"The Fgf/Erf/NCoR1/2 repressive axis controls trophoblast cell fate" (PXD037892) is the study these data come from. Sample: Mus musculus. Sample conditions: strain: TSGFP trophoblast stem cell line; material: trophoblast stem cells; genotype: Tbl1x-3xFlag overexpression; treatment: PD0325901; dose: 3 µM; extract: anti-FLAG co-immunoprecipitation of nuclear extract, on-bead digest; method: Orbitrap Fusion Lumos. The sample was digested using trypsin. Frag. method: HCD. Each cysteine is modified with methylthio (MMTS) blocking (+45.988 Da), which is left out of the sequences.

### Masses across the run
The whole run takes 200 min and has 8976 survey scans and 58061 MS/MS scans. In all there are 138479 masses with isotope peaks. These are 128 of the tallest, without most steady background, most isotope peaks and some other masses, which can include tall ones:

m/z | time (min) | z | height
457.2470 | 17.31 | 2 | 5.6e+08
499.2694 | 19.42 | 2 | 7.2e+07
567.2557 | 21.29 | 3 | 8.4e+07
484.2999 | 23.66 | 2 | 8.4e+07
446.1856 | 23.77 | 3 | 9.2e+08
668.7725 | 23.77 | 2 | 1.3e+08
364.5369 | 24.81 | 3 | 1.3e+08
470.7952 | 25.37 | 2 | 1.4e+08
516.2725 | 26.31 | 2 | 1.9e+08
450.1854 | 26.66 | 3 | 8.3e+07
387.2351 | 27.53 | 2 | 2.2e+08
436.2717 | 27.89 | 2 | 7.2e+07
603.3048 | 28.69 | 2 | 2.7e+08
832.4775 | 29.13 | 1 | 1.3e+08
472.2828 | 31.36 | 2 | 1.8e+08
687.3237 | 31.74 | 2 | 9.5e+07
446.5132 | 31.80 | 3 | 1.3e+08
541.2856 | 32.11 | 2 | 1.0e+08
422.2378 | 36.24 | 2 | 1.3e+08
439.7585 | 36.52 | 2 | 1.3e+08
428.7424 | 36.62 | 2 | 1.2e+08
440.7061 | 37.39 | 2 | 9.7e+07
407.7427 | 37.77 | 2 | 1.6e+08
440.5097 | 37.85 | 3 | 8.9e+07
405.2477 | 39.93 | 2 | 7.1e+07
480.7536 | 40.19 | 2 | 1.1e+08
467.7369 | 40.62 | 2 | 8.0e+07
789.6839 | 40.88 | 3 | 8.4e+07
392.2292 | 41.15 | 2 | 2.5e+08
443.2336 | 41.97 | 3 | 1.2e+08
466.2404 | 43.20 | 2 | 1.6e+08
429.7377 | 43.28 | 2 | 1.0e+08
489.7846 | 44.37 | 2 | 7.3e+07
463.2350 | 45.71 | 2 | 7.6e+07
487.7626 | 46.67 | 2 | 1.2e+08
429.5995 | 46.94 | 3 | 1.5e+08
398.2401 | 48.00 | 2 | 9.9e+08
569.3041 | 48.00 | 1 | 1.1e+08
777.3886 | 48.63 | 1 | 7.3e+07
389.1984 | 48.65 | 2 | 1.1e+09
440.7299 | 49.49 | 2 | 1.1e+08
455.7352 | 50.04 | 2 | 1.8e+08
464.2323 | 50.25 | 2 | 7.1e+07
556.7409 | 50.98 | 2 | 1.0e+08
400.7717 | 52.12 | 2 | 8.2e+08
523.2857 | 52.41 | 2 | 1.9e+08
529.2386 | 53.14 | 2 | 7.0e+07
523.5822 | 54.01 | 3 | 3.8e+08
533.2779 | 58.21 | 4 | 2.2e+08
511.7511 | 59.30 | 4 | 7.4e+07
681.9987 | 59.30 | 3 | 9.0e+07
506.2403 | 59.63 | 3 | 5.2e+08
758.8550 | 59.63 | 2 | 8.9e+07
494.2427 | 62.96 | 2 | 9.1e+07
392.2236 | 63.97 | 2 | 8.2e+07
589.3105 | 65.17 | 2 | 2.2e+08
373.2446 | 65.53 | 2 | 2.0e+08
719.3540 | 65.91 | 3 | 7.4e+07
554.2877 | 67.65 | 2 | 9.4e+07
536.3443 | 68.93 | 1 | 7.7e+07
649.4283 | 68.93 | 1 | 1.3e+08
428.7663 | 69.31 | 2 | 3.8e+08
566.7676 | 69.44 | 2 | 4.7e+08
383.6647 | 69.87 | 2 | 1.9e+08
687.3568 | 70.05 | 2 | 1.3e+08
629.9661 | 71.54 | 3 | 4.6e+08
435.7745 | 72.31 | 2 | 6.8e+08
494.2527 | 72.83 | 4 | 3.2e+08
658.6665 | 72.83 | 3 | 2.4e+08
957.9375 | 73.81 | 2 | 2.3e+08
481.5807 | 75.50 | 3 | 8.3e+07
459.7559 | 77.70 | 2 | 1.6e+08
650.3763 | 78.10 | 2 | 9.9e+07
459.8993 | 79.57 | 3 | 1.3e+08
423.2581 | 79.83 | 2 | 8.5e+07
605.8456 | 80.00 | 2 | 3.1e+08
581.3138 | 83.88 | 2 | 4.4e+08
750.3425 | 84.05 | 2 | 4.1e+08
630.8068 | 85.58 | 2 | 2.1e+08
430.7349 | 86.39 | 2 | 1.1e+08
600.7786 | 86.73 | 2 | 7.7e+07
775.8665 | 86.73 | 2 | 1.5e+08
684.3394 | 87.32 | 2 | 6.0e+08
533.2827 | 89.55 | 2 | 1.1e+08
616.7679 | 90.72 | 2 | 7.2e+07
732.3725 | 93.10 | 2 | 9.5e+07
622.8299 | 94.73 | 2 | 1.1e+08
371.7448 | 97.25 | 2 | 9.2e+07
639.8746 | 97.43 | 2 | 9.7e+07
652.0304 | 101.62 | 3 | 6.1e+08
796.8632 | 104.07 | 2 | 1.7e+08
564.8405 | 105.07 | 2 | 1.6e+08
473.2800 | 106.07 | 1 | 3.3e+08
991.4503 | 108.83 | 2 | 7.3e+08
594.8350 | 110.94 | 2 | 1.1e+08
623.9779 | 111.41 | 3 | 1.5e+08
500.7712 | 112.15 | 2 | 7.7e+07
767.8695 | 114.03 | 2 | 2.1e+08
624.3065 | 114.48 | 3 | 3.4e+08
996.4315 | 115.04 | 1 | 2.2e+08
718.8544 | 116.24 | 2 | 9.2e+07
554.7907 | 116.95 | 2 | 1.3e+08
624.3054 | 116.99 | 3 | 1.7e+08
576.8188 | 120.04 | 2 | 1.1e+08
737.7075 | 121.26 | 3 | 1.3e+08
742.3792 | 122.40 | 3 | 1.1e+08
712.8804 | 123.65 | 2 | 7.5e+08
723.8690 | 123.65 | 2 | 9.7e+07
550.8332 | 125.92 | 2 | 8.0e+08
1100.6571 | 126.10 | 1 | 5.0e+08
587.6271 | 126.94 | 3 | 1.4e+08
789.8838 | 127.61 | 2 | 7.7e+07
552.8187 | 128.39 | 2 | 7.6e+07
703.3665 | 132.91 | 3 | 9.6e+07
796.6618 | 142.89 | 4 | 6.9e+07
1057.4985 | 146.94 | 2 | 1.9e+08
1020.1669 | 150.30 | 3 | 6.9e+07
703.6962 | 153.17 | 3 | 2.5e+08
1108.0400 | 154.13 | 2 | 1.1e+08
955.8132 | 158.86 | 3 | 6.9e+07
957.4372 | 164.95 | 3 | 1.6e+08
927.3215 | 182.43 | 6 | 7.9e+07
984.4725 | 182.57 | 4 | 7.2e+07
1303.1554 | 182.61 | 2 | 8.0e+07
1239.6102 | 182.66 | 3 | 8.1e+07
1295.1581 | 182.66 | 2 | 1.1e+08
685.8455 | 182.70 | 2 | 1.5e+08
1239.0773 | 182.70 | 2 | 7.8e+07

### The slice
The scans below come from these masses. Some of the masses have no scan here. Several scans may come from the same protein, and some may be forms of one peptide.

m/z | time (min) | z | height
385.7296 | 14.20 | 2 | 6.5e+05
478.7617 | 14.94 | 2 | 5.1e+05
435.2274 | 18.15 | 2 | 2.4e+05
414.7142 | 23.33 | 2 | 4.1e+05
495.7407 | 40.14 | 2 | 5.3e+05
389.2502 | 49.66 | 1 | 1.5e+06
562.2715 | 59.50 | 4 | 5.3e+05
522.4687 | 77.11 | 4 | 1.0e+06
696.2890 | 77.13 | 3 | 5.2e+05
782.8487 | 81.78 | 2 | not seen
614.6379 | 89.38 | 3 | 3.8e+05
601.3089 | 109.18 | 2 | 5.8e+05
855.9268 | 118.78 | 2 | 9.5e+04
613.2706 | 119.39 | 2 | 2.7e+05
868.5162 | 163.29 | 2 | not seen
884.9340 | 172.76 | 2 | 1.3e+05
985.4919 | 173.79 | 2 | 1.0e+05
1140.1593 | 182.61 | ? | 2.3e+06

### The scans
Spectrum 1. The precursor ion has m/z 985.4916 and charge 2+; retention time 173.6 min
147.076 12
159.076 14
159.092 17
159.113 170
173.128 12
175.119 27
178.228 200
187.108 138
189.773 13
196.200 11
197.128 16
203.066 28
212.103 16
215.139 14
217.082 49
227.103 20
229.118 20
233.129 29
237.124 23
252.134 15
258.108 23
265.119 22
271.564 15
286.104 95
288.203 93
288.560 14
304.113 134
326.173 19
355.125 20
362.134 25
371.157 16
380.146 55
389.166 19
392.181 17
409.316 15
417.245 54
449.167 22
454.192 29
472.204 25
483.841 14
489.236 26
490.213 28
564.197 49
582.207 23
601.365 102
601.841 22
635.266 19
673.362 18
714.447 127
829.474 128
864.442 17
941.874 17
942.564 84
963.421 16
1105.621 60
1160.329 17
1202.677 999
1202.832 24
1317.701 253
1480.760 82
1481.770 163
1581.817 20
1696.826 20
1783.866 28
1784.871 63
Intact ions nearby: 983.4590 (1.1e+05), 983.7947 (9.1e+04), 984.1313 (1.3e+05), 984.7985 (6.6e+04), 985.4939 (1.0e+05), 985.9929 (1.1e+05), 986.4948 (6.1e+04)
Top hit: SVSDTYDPYLDIALEIR, 99%
Protein: Ubiquitin carboxyl-terminal hydrolase 36 (Usp36, B1AQJ2)
Peak assignments: a2 = 159.113, y1 = 175.119, b2 = 187.108, SD internal = 203.066, DT internal = 217.082, LD internal = 229.118, TY-CO internal = 237.124, TY internal = 265.119, SDT-H2O internal = 286.104, y2 = 288.203, SDT internal = 304.113, DTY-H2O internal = 362.134, b4-H2O = 371.157, DTY internal = 380.146, b4 = 389.166, YLD internal = 392.181, y3 = 417.245, b5-H2O = 472.204, DPYL internal = 489.236, b5 = 490.213, y5 = 601.365, y10^2+ = 601.841, b6-H2O = 635.266, y6 = 714.447, y7 = 829.474, y8 = 942.564, y9 = 1105.621, y10 = 1202.677, y11 = 1317.701, y12 = 1480.760, y13 = 1581.817, y14 = 1696.826, y15 = 1783.866

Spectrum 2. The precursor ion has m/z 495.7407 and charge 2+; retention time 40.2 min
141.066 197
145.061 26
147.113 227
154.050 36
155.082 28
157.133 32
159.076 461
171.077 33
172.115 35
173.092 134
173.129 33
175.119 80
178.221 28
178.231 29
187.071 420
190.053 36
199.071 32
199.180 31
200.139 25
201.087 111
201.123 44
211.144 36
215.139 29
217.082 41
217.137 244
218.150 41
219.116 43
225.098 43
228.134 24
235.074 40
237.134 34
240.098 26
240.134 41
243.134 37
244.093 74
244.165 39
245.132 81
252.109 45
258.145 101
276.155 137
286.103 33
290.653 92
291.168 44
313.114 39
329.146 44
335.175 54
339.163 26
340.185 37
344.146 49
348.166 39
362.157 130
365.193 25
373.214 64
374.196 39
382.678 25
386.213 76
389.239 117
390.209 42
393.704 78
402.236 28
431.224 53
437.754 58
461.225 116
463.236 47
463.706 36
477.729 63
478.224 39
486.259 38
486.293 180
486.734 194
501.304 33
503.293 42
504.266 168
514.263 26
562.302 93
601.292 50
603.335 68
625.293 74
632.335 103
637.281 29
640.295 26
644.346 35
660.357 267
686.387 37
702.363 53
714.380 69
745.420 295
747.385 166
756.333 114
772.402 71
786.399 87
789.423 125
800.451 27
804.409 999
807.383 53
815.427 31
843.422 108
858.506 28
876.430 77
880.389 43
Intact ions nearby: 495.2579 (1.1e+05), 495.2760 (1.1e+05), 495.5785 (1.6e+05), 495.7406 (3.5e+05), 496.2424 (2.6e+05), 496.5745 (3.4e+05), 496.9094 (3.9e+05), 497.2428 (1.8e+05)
Top hit: GEGSGVDLEK, 99%
Protein: Ubiquitin carboxyl-terminal hydrolase 36 (Usp36, B1AQJ2)
Peak assignments: GS internal = 145.061, y1 = 147.113, a2 = 159.076, b2 = 187.071, LE-CO internal = 215.139, LE internal = 243.134, b3 = 244.093, y2-H2O = 258.145, y2 = 276.155, b4-H2O = 313.114, y7-H2O^2+ = 365.193, y7^2+ = 374.196, y3 = 389.239, y8-H2O^2+ = 393.704, y4-H2O = 486.259, p-H2O^2+ = 486.734, y4 = 504.266, y5 = 603.335, y6 = 660.357, y7 = 747.385, y8-H2O = 786.399, y8 = 804.409

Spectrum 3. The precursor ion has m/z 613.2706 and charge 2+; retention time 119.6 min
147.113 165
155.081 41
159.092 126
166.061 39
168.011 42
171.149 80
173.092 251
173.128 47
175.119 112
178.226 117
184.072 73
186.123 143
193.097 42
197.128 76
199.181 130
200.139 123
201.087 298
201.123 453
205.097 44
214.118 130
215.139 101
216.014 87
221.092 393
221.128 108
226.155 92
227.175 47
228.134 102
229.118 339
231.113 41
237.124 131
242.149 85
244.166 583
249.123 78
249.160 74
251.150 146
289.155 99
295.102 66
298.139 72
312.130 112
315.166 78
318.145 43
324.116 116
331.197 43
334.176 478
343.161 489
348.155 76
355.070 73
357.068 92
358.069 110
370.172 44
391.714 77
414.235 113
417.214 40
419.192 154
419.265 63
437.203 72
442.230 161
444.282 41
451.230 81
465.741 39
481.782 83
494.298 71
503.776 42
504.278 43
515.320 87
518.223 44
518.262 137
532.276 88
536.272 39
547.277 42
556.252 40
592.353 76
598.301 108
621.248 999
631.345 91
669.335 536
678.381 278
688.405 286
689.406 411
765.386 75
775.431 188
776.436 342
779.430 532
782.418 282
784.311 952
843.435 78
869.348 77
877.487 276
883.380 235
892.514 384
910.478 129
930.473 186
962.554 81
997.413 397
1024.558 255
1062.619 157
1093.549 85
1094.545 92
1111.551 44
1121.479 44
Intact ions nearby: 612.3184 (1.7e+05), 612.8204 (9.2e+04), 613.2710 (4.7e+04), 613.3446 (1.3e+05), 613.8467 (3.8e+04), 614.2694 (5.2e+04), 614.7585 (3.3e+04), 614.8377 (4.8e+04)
Top hit: DLNVYPAECR, 99%
Protein: DNA-directed RNA polymerase I subunit RPA2 (Polr1b, P70700)
Peak assignments: y1 = 175.119, a2 = 201.123, b2 = 229.118, PAE internal = 298.139, a3 = 315.166, y2 = 324.116, b3 = 343.161, a4 = 414.235, b4 = 442.230, y5 = 621.248, y6 = 784.311, y7 = 883.380

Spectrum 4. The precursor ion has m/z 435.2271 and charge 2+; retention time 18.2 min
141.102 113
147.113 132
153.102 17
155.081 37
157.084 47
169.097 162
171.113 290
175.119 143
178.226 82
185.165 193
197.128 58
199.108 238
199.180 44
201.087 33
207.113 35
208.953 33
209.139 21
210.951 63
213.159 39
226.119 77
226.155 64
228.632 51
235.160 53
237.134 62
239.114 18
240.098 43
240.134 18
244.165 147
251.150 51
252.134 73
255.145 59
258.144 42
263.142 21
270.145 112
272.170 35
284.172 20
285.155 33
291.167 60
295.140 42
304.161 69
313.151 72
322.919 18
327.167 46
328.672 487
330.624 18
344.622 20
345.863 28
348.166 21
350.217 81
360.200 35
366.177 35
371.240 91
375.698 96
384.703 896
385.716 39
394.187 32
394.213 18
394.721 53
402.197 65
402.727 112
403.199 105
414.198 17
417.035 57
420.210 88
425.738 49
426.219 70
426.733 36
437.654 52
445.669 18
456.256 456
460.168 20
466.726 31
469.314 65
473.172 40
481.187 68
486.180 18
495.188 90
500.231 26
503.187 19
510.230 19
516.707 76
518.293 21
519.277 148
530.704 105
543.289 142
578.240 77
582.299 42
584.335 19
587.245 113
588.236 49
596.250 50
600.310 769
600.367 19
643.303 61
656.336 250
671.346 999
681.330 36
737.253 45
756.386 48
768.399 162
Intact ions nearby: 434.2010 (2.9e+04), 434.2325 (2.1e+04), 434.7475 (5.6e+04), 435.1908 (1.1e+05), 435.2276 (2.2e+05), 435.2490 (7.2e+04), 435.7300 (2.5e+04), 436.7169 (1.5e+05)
Top hit: TPAGSPSPR, 99%
Protein: Ubiquitin carboxyl-terminal hydrolase 36 (Usp36, B1AQJ2)
Peak assignments: PA-CO internal = 141.102, PA internal = 169.097, a2 = 171.113, y1 = 175.119, b2 = 199.108, PAG internal = 226.119, y4^2+ = 228.632, b3-H2O = 252.134, y2-NH3 = 255.145, y5-H2O^2+ = 263.142, b3 = 270.145, y2 = 272.170, PAGS internal = 313.151, b4 = 327.167, y8-H2O^2+ = 375.698, y8^2+ = 384.703, b5 = 414.198, p-H2O^2+ = 426.219, y4 = 456.256, y5 = 543.289, y6-H2O = 582.299, y6 = 600.310, y7 = 671.346, y8 = 768.399
Likely interfering peptide: VIHVESGK (2+), giving y1 = 147.113, b2 = 213.159, y3 = 291.167, b3 = 350.217, y4 = 420.210, y5 = 519.277, y6 = 656.336

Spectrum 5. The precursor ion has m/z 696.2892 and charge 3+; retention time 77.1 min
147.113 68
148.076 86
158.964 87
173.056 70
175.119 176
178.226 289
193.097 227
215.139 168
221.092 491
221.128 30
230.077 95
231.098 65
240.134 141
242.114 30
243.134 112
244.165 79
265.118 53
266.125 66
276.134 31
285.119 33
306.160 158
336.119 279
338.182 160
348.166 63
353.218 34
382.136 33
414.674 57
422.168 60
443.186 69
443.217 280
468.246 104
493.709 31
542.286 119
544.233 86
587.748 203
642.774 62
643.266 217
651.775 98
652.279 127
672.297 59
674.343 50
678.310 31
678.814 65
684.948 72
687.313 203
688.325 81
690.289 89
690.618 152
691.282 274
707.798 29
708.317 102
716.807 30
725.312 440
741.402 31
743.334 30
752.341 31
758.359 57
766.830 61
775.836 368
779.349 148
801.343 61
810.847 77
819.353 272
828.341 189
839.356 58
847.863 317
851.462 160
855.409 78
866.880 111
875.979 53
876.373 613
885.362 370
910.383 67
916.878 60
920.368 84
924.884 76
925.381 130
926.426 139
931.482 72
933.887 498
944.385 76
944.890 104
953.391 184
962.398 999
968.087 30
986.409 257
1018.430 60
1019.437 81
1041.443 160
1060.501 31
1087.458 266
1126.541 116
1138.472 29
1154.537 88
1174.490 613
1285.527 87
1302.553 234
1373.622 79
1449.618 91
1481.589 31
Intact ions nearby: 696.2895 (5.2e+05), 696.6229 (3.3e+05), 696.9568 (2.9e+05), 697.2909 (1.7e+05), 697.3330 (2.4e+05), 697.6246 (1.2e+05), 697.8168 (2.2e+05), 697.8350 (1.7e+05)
Top hit: YGDGGSTFQSTTGHCVHMR, 99%
Protein: Heterogeneous nuclear ribonucleoprotein H (Hnrnph1, O35737)
Peak assignments: GD internal = 173.056, y1 = 175.119, a2 = 193.097, b2 = 221.092, GDG internal = 230.077, FQ internal = 276.134, y2 = 306.160, b3 = 336.119, y6^2+ = 414.674, y7^2+ = 443.186, y3 = 443.217, y8^2+ = 493.709, y4 = 542.286, y9^2+ = 544.233, y10^2+ = 587.748, y11-H2O^2+ = 642.774, y11-NH3^2+ = 643.266, y11^2+ = 651.775, y11^2+ 13C = 652.279, p-H2O^3+ = 690.289, p-NH3^3+ = 690.618, y5 = 691.282, y12^2+ = 725.312, y13-H2O^2+ = 766.830, y13^2+ = 775.836, y14-NH3^2+ = 810.847, y14^2+ = 819.353, y6 = 828.341, y15-NH3^2+ = 839.356, y15^2+ = 847.863, y16^2+ = 876.373, y7 = 885.362, y17-H2O^2+ = 924.884, y17-NH3^2+ = 925.381, y17^2+ = 933.887, y18-H2O^2+ = 953.391, y18^2+ = 962.398, y8 = 986.409, y9 = 1087.458, y10 = 1174.490, y11-NH3 = 1285.527, y11 = 1302.553, y12 = 1449.618

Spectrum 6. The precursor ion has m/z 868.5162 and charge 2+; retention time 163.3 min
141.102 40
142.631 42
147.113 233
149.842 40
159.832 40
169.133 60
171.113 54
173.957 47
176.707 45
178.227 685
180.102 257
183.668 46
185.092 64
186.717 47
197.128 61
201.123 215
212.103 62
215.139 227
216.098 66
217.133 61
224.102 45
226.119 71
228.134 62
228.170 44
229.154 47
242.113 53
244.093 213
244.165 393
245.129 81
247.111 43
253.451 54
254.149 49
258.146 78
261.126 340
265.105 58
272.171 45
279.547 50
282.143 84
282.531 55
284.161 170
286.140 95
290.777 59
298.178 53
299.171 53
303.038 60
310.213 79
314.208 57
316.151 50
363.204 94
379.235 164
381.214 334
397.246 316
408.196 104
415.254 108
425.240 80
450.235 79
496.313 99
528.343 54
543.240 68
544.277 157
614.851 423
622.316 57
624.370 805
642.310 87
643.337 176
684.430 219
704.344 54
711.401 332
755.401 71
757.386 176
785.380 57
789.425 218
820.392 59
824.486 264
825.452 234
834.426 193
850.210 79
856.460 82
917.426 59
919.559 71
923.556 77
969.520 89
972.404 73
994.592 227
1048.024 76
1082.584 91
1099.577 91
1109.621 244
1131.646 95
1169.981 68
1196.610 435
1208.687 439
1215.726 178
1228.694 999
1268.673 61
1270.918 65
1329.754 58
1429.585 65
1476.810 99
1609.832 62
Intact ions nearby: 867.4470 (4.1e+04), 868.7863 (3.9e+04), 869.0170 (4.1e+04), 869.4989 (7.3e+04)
Top hit: ISLTIVDAVISPPSVPK, 99%
Protein: DNA-directed RNA polymerase I subunit RPA2 (Polr1b, P70700)
Peak assignments: y1 = 147.113, b2 = 201.123, y2 = 244.165, SPP internal = 282.143, PSV internal = 284.161, VDA internal = 286.140, ISP internal = 298.178, b3 = 314.208, PPSV internal = 381.214, b4-H2O = 397.246, b4 = 415.254, b5 = 528.343, y6 = 624.370, y7 = 711.401, y8 = 824.486, y9 = 923.556, y10 = 994.592, y11 = 1109.621, y12 = 1208.687

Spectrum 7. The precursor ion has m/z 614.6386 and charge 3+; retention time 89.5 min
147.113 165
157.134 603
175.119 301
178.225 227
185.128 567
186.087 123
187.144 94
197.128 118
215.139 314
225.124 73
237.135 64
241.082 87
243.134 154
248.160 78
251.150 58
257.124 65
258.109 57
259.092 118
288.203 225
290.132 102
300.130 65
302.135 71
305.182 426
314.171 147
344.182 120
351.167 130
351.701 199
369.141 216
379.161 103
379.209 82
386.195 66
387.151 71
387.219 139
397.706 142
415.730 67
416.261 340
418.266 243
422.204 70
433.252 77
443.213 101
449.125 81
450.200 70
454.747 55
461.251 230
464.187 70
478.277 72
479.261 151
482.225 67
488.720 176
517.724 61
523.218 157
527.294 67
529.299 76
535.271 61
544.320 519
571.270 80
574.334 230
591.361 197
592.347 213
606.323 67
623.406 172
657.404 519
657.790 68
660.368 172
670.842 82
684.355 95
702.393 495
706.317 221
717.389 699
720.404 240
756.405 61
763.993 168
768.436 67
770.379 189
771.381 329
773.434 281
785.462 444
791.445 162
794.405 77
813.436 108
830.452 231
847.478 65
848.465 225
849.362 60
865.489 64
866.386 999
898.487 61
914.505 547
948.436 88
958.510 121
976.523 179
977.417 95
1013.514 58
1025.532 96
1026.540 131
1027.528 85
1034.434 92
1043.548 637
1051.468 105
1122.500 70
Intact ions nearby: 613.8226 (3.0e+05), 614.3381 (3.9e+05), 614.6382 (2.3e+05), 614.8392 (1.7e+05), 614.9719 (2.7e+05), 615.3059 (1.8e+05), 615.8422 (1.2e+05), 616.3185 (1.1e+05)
Top hit: EIVHIQAGQCGNQIGTK, 99%
Protein: Tubulin beta-6 chain (Tubb6, Q922F4)
Peak assignments: y1 = 147.113, GQ internal = 186.087, a2 = 215.139, b2-H2O = 225.124, VH internal = 237.135, b2 = 243.134, y2 = 248.160, HI internal = 251.150, QAG internal = 257.124, GNQ internal = 300.130, y3 = 305.182, b6-H2O^2+ = 351.701, HIQ internal = 379.209, b7-H2O^2+ = 387.219, b8-H2O^2+ = 415.730, y4 = 418.266, QCGN internal = 449.125, b4-H2O = 461.251, VHIQ internal = 478.277, b4 = 479.261, y9-H2O^2+ = 488.720, y10-NH3^2+ = 517.724, y5-NH3 = 529.299, b5-H2O = 574.334, b5 = 592.347, y6 = 660.368, b6-H2O = 702.393, y7 = 717.389, b6 = 720.404, b7-H2O = 773.434, b7 = 791.445, b8-H2O = 830.452, b8 = 848.465, y8-NH3 = 849.362, y8 = 866.386, b9-H2O = 958.510, b9 = 976.523, y9-NH3 = 977.417, y10-NH3 = 1034.434, y10 = 1051.468, y11 = 1122.500

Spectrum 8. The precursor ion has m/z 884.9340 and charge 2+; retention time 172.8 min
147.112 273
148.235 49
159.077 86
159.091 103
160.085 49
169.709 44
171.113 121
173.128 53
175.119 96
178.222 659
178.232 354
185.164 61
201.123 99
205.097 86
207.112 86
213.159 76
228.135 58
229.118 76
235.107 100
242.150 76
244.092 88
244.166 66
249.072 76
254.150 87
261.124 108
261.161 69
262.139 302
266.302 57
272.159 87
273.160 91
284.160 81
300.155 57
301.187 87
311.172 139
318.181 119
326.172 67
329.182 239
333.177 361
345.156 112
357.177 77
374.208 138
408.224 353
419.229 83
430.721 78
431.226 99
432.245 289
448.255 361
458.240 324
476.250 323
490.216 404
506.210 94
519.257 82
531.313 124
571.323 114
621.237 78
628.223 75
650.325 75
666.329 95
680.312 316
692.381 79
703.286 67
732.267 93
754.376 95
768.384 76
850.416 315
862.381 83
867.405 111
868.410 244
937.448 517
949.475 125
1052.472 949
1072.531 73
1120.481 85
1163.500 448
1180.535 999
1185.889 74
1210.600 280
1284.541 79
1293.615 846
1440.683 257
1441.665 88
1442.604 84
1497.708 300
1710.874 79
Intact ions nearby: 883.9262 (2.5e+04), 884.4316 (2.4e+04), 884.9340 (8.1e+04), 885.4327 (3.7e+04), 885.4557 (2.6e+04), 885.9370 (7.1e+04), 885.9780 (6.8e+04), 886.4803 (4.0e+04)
Top hit: TGLGFLQDSGLCVVADK, 99%
Protein: DNA-directed RNA polymerase I subunit RPA2 (Polr1b, P70700)
Peak assignments: y1 = 147.112, b2 = 159.077, GL internal = 171.113, GF internal = 205.097, GLG internal = 228.135, LQ internal = 242.150, QD internal = 244.092, a3 = 244.166, CV internal = 249.072, b3-H2O = 254.150, FL internal = 261.161, y2 = 262.139, b3 = 272.159, a4 = 301.187, b4-H2O = 311.172, LGF internal = 318.181, b4 = 329.182, y3 = 333.177, LQD internal = 357.177, y4 = 432.245, a5 = 448.255, b5-H2O = 458.240, b5 = 476.250, y5 = 531.313, b6-H2O = 571.323, y6 = 680.312, y8 = 850.416, y9 = 937.448, y10 = 1052.472, b11-NH3 = 1072.531, y11-NH3 = 1163.500, y11 = 1180.535, y12 = 1293.615, y13 = 1440.683, y14 = 1497.708

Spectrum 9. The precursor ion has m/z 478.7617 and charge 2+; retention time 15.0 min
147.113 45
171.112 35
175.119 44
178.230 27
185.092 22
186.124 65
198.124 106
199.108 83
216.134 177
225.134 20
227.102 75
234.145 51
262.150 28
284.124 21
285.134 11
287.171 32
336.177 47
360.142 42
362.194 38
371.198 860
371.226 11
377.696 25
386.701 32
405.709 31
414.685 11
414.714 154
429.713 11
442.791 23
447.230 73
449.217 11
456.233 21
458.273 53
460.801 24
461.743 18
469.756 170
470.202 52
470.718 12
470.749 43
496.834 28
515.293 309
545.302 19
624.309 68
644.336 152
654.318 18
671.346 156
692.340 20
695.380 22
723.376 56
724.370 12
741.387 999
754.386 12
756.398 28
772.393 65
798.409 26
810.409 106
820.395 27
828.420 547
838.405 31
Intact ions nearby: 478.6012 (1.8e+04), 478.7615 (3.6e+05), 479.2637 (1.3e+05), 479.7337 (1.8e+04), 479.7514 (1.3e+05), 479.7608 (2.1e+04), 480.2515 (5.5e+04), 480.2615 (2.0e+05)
Top hit: KSPEGPVSR, 99%
Protein: Ubiquitin carboxyl-terminal hydrolase 36 (Usp36, B1AQJ2)
Peak assignments: y1 = 175.119, SP internal = 185.092, b2-H2O = 198.124, b2-NH3 = 199.108, b2 = 216.134, PE internal = 227.102, y2 = 262.150, PEG internal = 284.124, y7-H2O^2+ = 362.194, y7^2+ = 371.198, y8-H2O^2+ = 405.709, y8^2+ = 414.714, y4 = 458.273, p-H2O^2+ = 469.756, y5 = 515.293, y6 = 644.336, y7-H2O = 723.376, y7 = 741.387, y8-H2O = 810.409, y8 = 828.420

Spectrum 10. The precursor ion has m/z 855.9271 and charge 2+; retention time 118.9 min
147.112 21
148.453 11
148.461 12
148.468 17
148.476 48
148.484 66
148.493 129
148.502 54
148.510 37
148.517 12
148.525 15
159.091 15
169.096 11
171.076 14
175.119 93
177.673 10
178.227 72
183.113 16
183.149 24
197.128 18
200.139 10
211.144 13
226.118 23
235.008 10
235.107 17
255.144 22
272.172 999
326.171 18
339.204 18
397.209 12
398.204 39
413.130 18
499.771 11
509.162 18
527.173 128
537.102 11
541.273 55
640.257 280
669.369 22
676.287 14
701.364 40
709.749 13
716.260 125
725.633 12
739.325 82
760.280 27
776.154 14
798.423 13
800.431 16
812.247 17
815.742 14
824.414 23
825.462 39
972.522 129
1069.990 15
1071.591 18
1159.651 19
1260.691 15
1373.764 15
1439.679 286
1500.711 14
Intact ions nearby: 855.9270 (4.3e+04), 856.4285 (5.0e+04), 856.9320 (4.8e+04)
Top hit: [Gln->pyro-Glu]-QGEDNLVFGVKPGDPR, 99%
Protein: DNA-directed RNA polymerase I subunit RPA2 (Polr1b, P70700)
Peak assignments: y1 = 175.119, y2-NH3 = 255.144, y2 = 272.172, KPGD internal = 398.204, b4 = 413.130, b5-H2O = 509.162, b5 = 527.173, y5 = 541.273, b6 = 640.257, y6 = 669.369, b7 = 739.325, y8 = 825.462, y9 = 972.522, y10 = 1071.591, b14 = 1439.679

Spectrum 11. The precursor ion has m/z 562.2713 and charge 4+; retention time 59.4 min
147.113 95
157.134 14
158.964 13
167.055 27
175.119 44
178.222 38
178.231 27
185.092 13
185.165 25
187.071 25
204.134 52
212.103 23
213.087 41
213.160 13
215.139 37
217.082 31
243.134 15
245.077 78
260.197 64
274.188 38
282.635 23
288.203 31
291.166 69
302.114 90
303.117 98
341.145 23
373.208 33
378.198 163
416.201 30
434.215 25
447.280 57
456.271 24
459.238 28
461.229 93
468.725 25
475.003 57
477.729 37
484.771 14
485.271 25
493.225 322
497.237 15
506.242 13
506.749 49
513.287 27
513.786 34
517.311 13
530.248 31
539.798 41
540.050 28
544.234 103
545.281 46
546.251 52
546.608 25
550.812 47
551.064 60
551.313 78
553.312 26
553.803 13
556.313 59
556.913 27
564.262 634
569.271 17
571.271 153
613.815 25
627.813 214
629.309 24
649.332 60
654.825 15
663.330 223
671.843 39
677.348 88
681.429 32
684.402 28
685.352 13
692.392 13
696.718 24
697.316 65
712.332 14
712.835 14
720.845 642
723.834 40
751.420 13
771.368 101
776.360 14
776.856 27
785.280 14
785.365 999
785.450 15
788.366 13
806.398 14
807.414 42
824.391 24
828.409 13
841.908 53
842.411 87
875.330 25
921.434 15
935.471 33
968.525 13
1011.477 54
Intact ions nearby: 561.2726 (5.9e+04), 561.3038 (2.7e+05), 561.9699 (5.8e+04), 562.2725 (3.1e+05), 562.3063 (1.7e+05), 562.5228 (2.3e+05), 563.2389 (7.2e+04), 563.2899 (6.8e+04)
Top hit: no reliable match

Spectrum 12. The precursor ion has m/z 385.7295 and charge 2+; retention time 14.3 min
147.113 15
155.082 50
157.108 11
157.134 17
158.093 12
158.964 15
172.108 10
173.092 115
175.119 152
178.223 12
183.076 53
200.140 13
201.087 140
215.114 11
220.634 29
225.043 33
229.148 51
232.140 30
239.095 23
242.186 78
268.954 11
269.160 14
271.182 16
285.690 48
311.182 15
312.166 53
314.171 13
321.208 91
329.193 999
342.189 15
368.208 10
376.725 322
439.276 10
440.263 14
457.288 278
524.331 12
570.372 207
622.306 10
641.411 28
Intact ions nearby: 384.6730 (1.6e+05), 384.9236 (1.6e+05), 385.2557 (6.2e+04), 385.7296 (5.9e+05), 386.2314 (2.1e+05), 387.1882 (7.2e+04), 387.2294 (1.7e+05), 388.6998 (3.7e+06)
Top hit: EALKPGR, 99%
Protein: Ubiquitin carboxyl-terminal hydrolase 36 (Usp36, B1AQJ2)
Peak assignments: PG internal = 155.082, y1-H2O = 157.108, y1-NH3 = 158.093, a2 = 173.092, y1 = 175.119, b2-H2O = 183.076, b2 = 201.087, y2-NH3 = 215.114, y4-NH3^2+ = 220.634, y4^2+ = 229.148, y2 = 232.140, LK internal = 242.186, y5^2+ = 285.690, y3-H2O = 311.182, y3-NH3 = 312.166, b3 = 314.171, y6^2+ = 321.208, y3 = 329.193, p-H2O^2+ = 376.725, y4-H2O = 439.276, y4-NH3 = 440.263, y4 = 457.288, y5 = 570.372, y6 = 641.411

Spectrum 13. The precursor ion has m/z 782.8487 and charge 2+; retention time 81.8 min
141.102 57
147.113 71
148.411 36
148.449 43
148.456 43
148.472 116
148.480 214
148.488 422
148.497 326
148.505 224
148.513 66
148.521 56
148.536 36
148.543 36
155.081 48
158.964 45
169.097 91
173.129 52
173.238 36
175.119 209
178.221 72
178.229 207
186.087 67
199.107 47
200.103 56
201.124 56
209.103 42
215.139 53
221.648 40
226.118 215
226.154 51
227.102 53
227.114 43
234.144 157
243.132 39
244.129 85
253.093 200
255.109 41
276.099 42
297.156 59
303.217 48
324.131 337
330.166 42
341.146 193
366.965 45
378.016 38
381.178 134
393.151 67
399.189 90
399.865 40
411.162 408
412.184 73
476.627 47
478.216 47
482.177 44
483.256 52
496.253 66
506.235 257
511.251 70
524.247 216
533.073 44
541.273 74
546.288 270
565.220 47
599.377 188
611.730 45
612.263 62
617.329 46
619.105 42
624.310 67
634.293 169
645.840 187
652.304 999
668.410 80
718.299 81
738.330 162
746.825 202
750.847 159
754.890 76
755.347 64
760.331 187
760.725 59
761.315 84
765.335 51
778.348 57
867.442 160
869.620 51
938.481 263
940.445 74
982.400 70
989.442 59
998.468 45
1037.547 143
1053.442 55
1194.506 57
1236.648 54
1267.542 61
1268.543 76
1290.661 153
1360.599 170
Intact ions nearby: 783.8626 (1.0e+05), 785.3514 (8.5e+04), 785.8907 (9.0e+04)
Top hit: unknown

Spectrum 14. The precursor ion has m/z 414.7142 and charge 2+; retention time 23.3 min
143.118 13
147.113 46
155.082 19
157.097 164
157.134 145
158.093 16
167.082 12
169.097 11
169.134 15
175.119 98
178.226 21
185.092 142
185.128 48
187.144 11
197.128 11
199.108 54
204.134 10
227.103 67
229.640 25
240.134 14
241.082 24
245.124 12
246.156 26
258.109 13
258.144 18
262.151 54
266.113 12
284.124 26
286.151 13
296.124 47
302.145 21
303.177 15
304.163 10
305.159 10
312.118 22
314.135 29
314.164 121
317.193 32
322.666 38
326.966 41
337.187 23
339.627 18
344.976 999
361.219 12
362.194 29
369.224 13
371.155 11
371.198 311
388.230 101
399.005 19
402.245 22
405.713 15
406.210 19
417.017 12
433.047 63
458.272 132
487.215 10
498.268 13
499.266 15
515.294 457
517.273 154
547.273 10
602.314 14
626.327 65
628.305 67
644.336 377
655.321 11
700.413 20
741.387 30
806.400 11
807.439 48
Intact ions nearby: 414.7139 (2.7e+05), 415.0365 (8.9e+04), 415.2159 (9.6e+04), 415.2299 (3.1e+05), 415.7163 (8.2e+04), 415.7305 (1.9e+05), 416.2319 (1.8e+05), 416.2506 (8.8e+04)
Relative to scan 9, the neutral mass is about 128.10 Da lighter. Shared peaks include that scan's y1, y2, y4, y5, y6, y7 and y7^2+.
Top hit: SPEGPVSR, 99%
Protein: Ubiquitin carboxyl-terminal hydrolase 36 (Usp36, B1AQJ2)
Peak assignments: GP internal = 155.082, a2 = 157.097, y1-NH3 = 158.093, b2-H2O = 167.082, PV-CO internal = 169.134, y1 = 175.119, b2 = 185.092, PV internal = 197.128, PE-CO internal = 199.108, PE internal = 227.103, y4^2+ = 229.640, y2-NH3 = 245.124, y2 = 262.151, PEG-H2O internal = 266.113, PEG internal = 284.124, b3-H2O = 296.124, b3 = 314.135, y3 = 361.219, y7-H2O^2+ = 362.194, b4 = 371.155, y7^2+ = 371.198, p-H2O^2+ = 405.713, y4 = 458.272, y5-NH3 = 498.268, y5 = 515.294, y6-H2O = 626.327, y6 = 644.336, y7 = 741.387

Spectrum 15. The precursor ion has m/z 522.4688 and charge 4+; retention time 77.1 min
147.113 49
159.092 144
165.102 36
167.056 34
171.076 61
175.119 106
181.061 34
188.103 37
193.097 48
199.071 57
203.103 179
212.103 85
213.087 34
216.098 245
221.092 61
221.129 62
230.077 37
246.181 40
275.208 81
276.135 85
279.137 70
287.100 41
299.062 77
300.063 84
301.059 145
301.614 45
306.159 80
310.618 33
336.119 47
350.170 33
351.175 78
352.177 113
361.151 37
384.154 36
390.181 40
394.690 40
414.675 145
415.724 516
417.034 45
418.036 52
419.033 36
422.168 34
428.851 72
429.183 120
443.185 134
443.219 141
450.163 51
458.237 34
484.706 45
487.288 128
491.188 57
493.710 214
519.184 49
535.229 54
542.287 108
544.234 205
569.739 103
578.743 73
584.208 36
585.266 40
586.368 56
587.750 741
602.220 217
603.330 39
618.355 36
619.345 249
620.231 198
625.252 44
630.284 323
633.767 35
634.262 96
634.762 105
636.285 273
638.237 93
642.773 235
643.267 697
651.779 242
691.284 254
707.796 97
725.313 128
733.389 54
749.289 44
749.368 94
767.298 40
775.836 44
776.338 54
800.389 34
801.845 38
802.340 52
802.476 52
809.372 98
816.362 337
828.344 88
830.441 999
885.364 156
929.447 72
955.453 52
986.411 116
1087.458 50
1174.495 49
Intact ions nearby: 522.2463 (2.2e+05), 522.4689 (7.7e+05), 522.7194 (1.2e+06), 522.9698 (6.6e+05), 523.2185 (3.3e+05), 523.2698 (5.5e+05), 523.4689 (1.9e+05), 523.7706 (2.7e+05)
The same neutral mass as scan 5, in a different charge state and at about the same time. Shared peaks include scan 5's y8^2+, y9, y9^2+, y10, y10^2+, y11^2+, y12^2+ and y13^2+.
Top hit: YGDGGSTFQSTTGHCVHMR, 99%
Protein: Heterogeneous nuclear ribonucleoprotein H (Hnrnph1, O35737)
Peak assignments: y1 = 175.119, QS-CO internal = 188.103, a2 = 193.097, TT internal = 203.103, QS internal = 216.098, b2 = 221.092, GDG internal = 230.077, FQ internal = 276.135, GDGG internal = 287.100, y2 = 306.159, b3 = 336.119, y6^2+ = 414.675, a5 = 422.168, y7^2+ = 443.185, y3 = 443.219, b5 = 450.163, y8-H2O^2+ = 484.706, y8^2+ = 493.710, b6-H2O = 519.184, y9-H2O^2+ = 535.229, y4 = 542.287, y9^2+ = 544.234, y10-H2O^2+ = 578.743, y10^2+ = 587.750, b7-H2O = 620.231, b7 = 638.237, y11-H2O^2+ = 642.773, y11-NH3^2+ = 643.267, y11^2+ = 651.779, y5 = 691.284, y12^2+ = 725.313, b8-H2O = 767.298, y13^2+ = 775.836, y13^2+ 13C = 776.338, y6 = 828.344, y7 = 885.364, y8 = 986.411, y9 = 1087.458, y10 = 1174.495

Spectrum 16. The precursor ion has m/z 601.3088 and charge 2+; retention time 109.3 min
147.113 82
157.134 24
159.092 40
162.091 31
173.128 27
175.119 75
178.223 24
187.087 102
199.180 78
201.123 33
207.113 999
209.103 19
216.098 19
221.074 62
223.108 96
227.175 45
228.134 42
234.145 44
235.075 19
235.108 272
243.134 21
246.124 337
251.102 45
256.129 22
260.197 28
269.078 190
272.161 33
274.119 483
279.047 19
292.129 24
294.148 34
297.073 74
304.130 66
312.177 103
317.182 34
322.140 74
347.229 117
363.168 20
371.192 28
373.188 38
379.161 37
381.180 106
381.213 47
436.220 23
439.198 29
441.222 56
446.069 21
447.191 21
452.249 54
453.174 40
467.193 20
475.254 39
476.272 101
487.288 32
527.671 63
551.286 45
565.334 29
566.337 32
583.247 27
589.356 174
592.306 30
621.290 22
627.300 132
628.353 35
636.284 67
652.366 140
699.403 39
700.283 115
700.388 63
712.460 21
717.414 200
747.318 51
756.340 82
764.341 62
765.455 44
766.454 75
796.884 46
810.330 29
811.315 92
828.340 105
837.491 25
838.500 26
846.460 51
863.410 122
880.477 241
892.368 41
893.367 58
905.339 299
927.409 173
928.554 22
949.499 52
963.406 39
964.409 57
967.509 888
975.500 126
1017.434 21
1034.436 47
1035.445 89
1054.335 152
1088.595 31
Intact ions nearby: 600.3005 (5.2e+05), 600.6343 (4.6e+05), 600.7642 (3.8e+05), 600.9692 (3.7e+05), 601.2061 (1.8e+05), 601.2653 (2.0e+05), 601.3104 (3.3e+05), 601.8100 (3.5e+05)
Top hit: SFSYQLESLK, 99%
Protein: Ubiquitin carboxyl-terminal hydrolase 36 (Usp36, B1AQJ2)
Peak assignments: y1 = 147.113, a2 = 207.113, b2 = 235.108, y2 = 260.197, a3 = 294.148, b3-H2O = 304.130, b3 = 322.140, y3 = 347.229, QLE internal = 371.192, SYQ internal = 379.161, b4-H2O = 467.193, y8-H2O^2+ = 475.254, y4 = 476.272, y5 = 589.356, p-H2O^2+ = 592.306, y6-H2O = 699.403, y6-NH3 = 700.388, y6 = 717.414, y7 = 880.477, y8-H2O = 949.499, y8 = 967.509

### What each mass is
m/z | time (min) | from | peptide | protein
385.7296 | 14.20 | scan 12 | EALKPGR | Usp36
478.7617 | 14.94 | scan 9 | KSPEGPVSR | Usp36
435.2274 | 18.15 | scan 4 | TPAGSPSPR | Usp36
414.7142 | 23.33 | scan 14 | SPEGPVSR | Usp36
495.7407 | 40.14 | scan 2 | GEGSGVDLEK | Usp36
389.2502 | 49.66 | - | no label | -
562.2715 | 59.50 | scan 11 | no label | -
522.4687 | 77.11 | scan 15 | YGDGGSTFQSTTGHCVHMR | Hnrnph1
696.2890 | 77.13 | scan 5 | YGDGGSTFQSTTGHCVHMR | Hnrnph1
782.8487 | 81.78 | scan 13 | no label | -
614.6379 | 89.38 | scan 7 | EIVHIQAGQCGNQIGTK | Tubb6
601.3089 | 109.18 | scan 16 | SFSYQLESLK | Usp36
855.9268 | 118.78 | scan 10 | [Gln->pyro-Glu]-QGEDNLVFGVKPGDPR | Polr1b
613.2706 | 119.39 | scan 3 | DLNVYPAECR | Polr1b
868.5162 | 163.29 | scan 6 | ISLTIVDAVISPPSVPK | Polr1b
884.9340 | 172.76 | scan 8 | TGLGFLQDSGLCVVADK | Polr1b
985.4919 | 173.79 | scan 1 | SVSDTYDPYLDIALEIR | Usp36
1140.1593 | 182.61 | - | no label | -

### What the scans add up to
- Scans 1, 2, 4, 9, 12, 14 and 16: 7 peptides of Ubiquitin carboxyl-terminal hydrolase 36 (Usp36, B1AQJ2). These scans cover residues 9-15, 48-57, 260-276, 428-436, 508-516 and 594-603 of its 1098 residues.
- Scans 3, 6, 8 and 10: 4 peptides of DNA-directed RNA polymerase I subunit RPA2 (Polr1b, P70700). These scans cover residues 73-89, 95-104, 443-459 and 787-802 of its 1135 residues.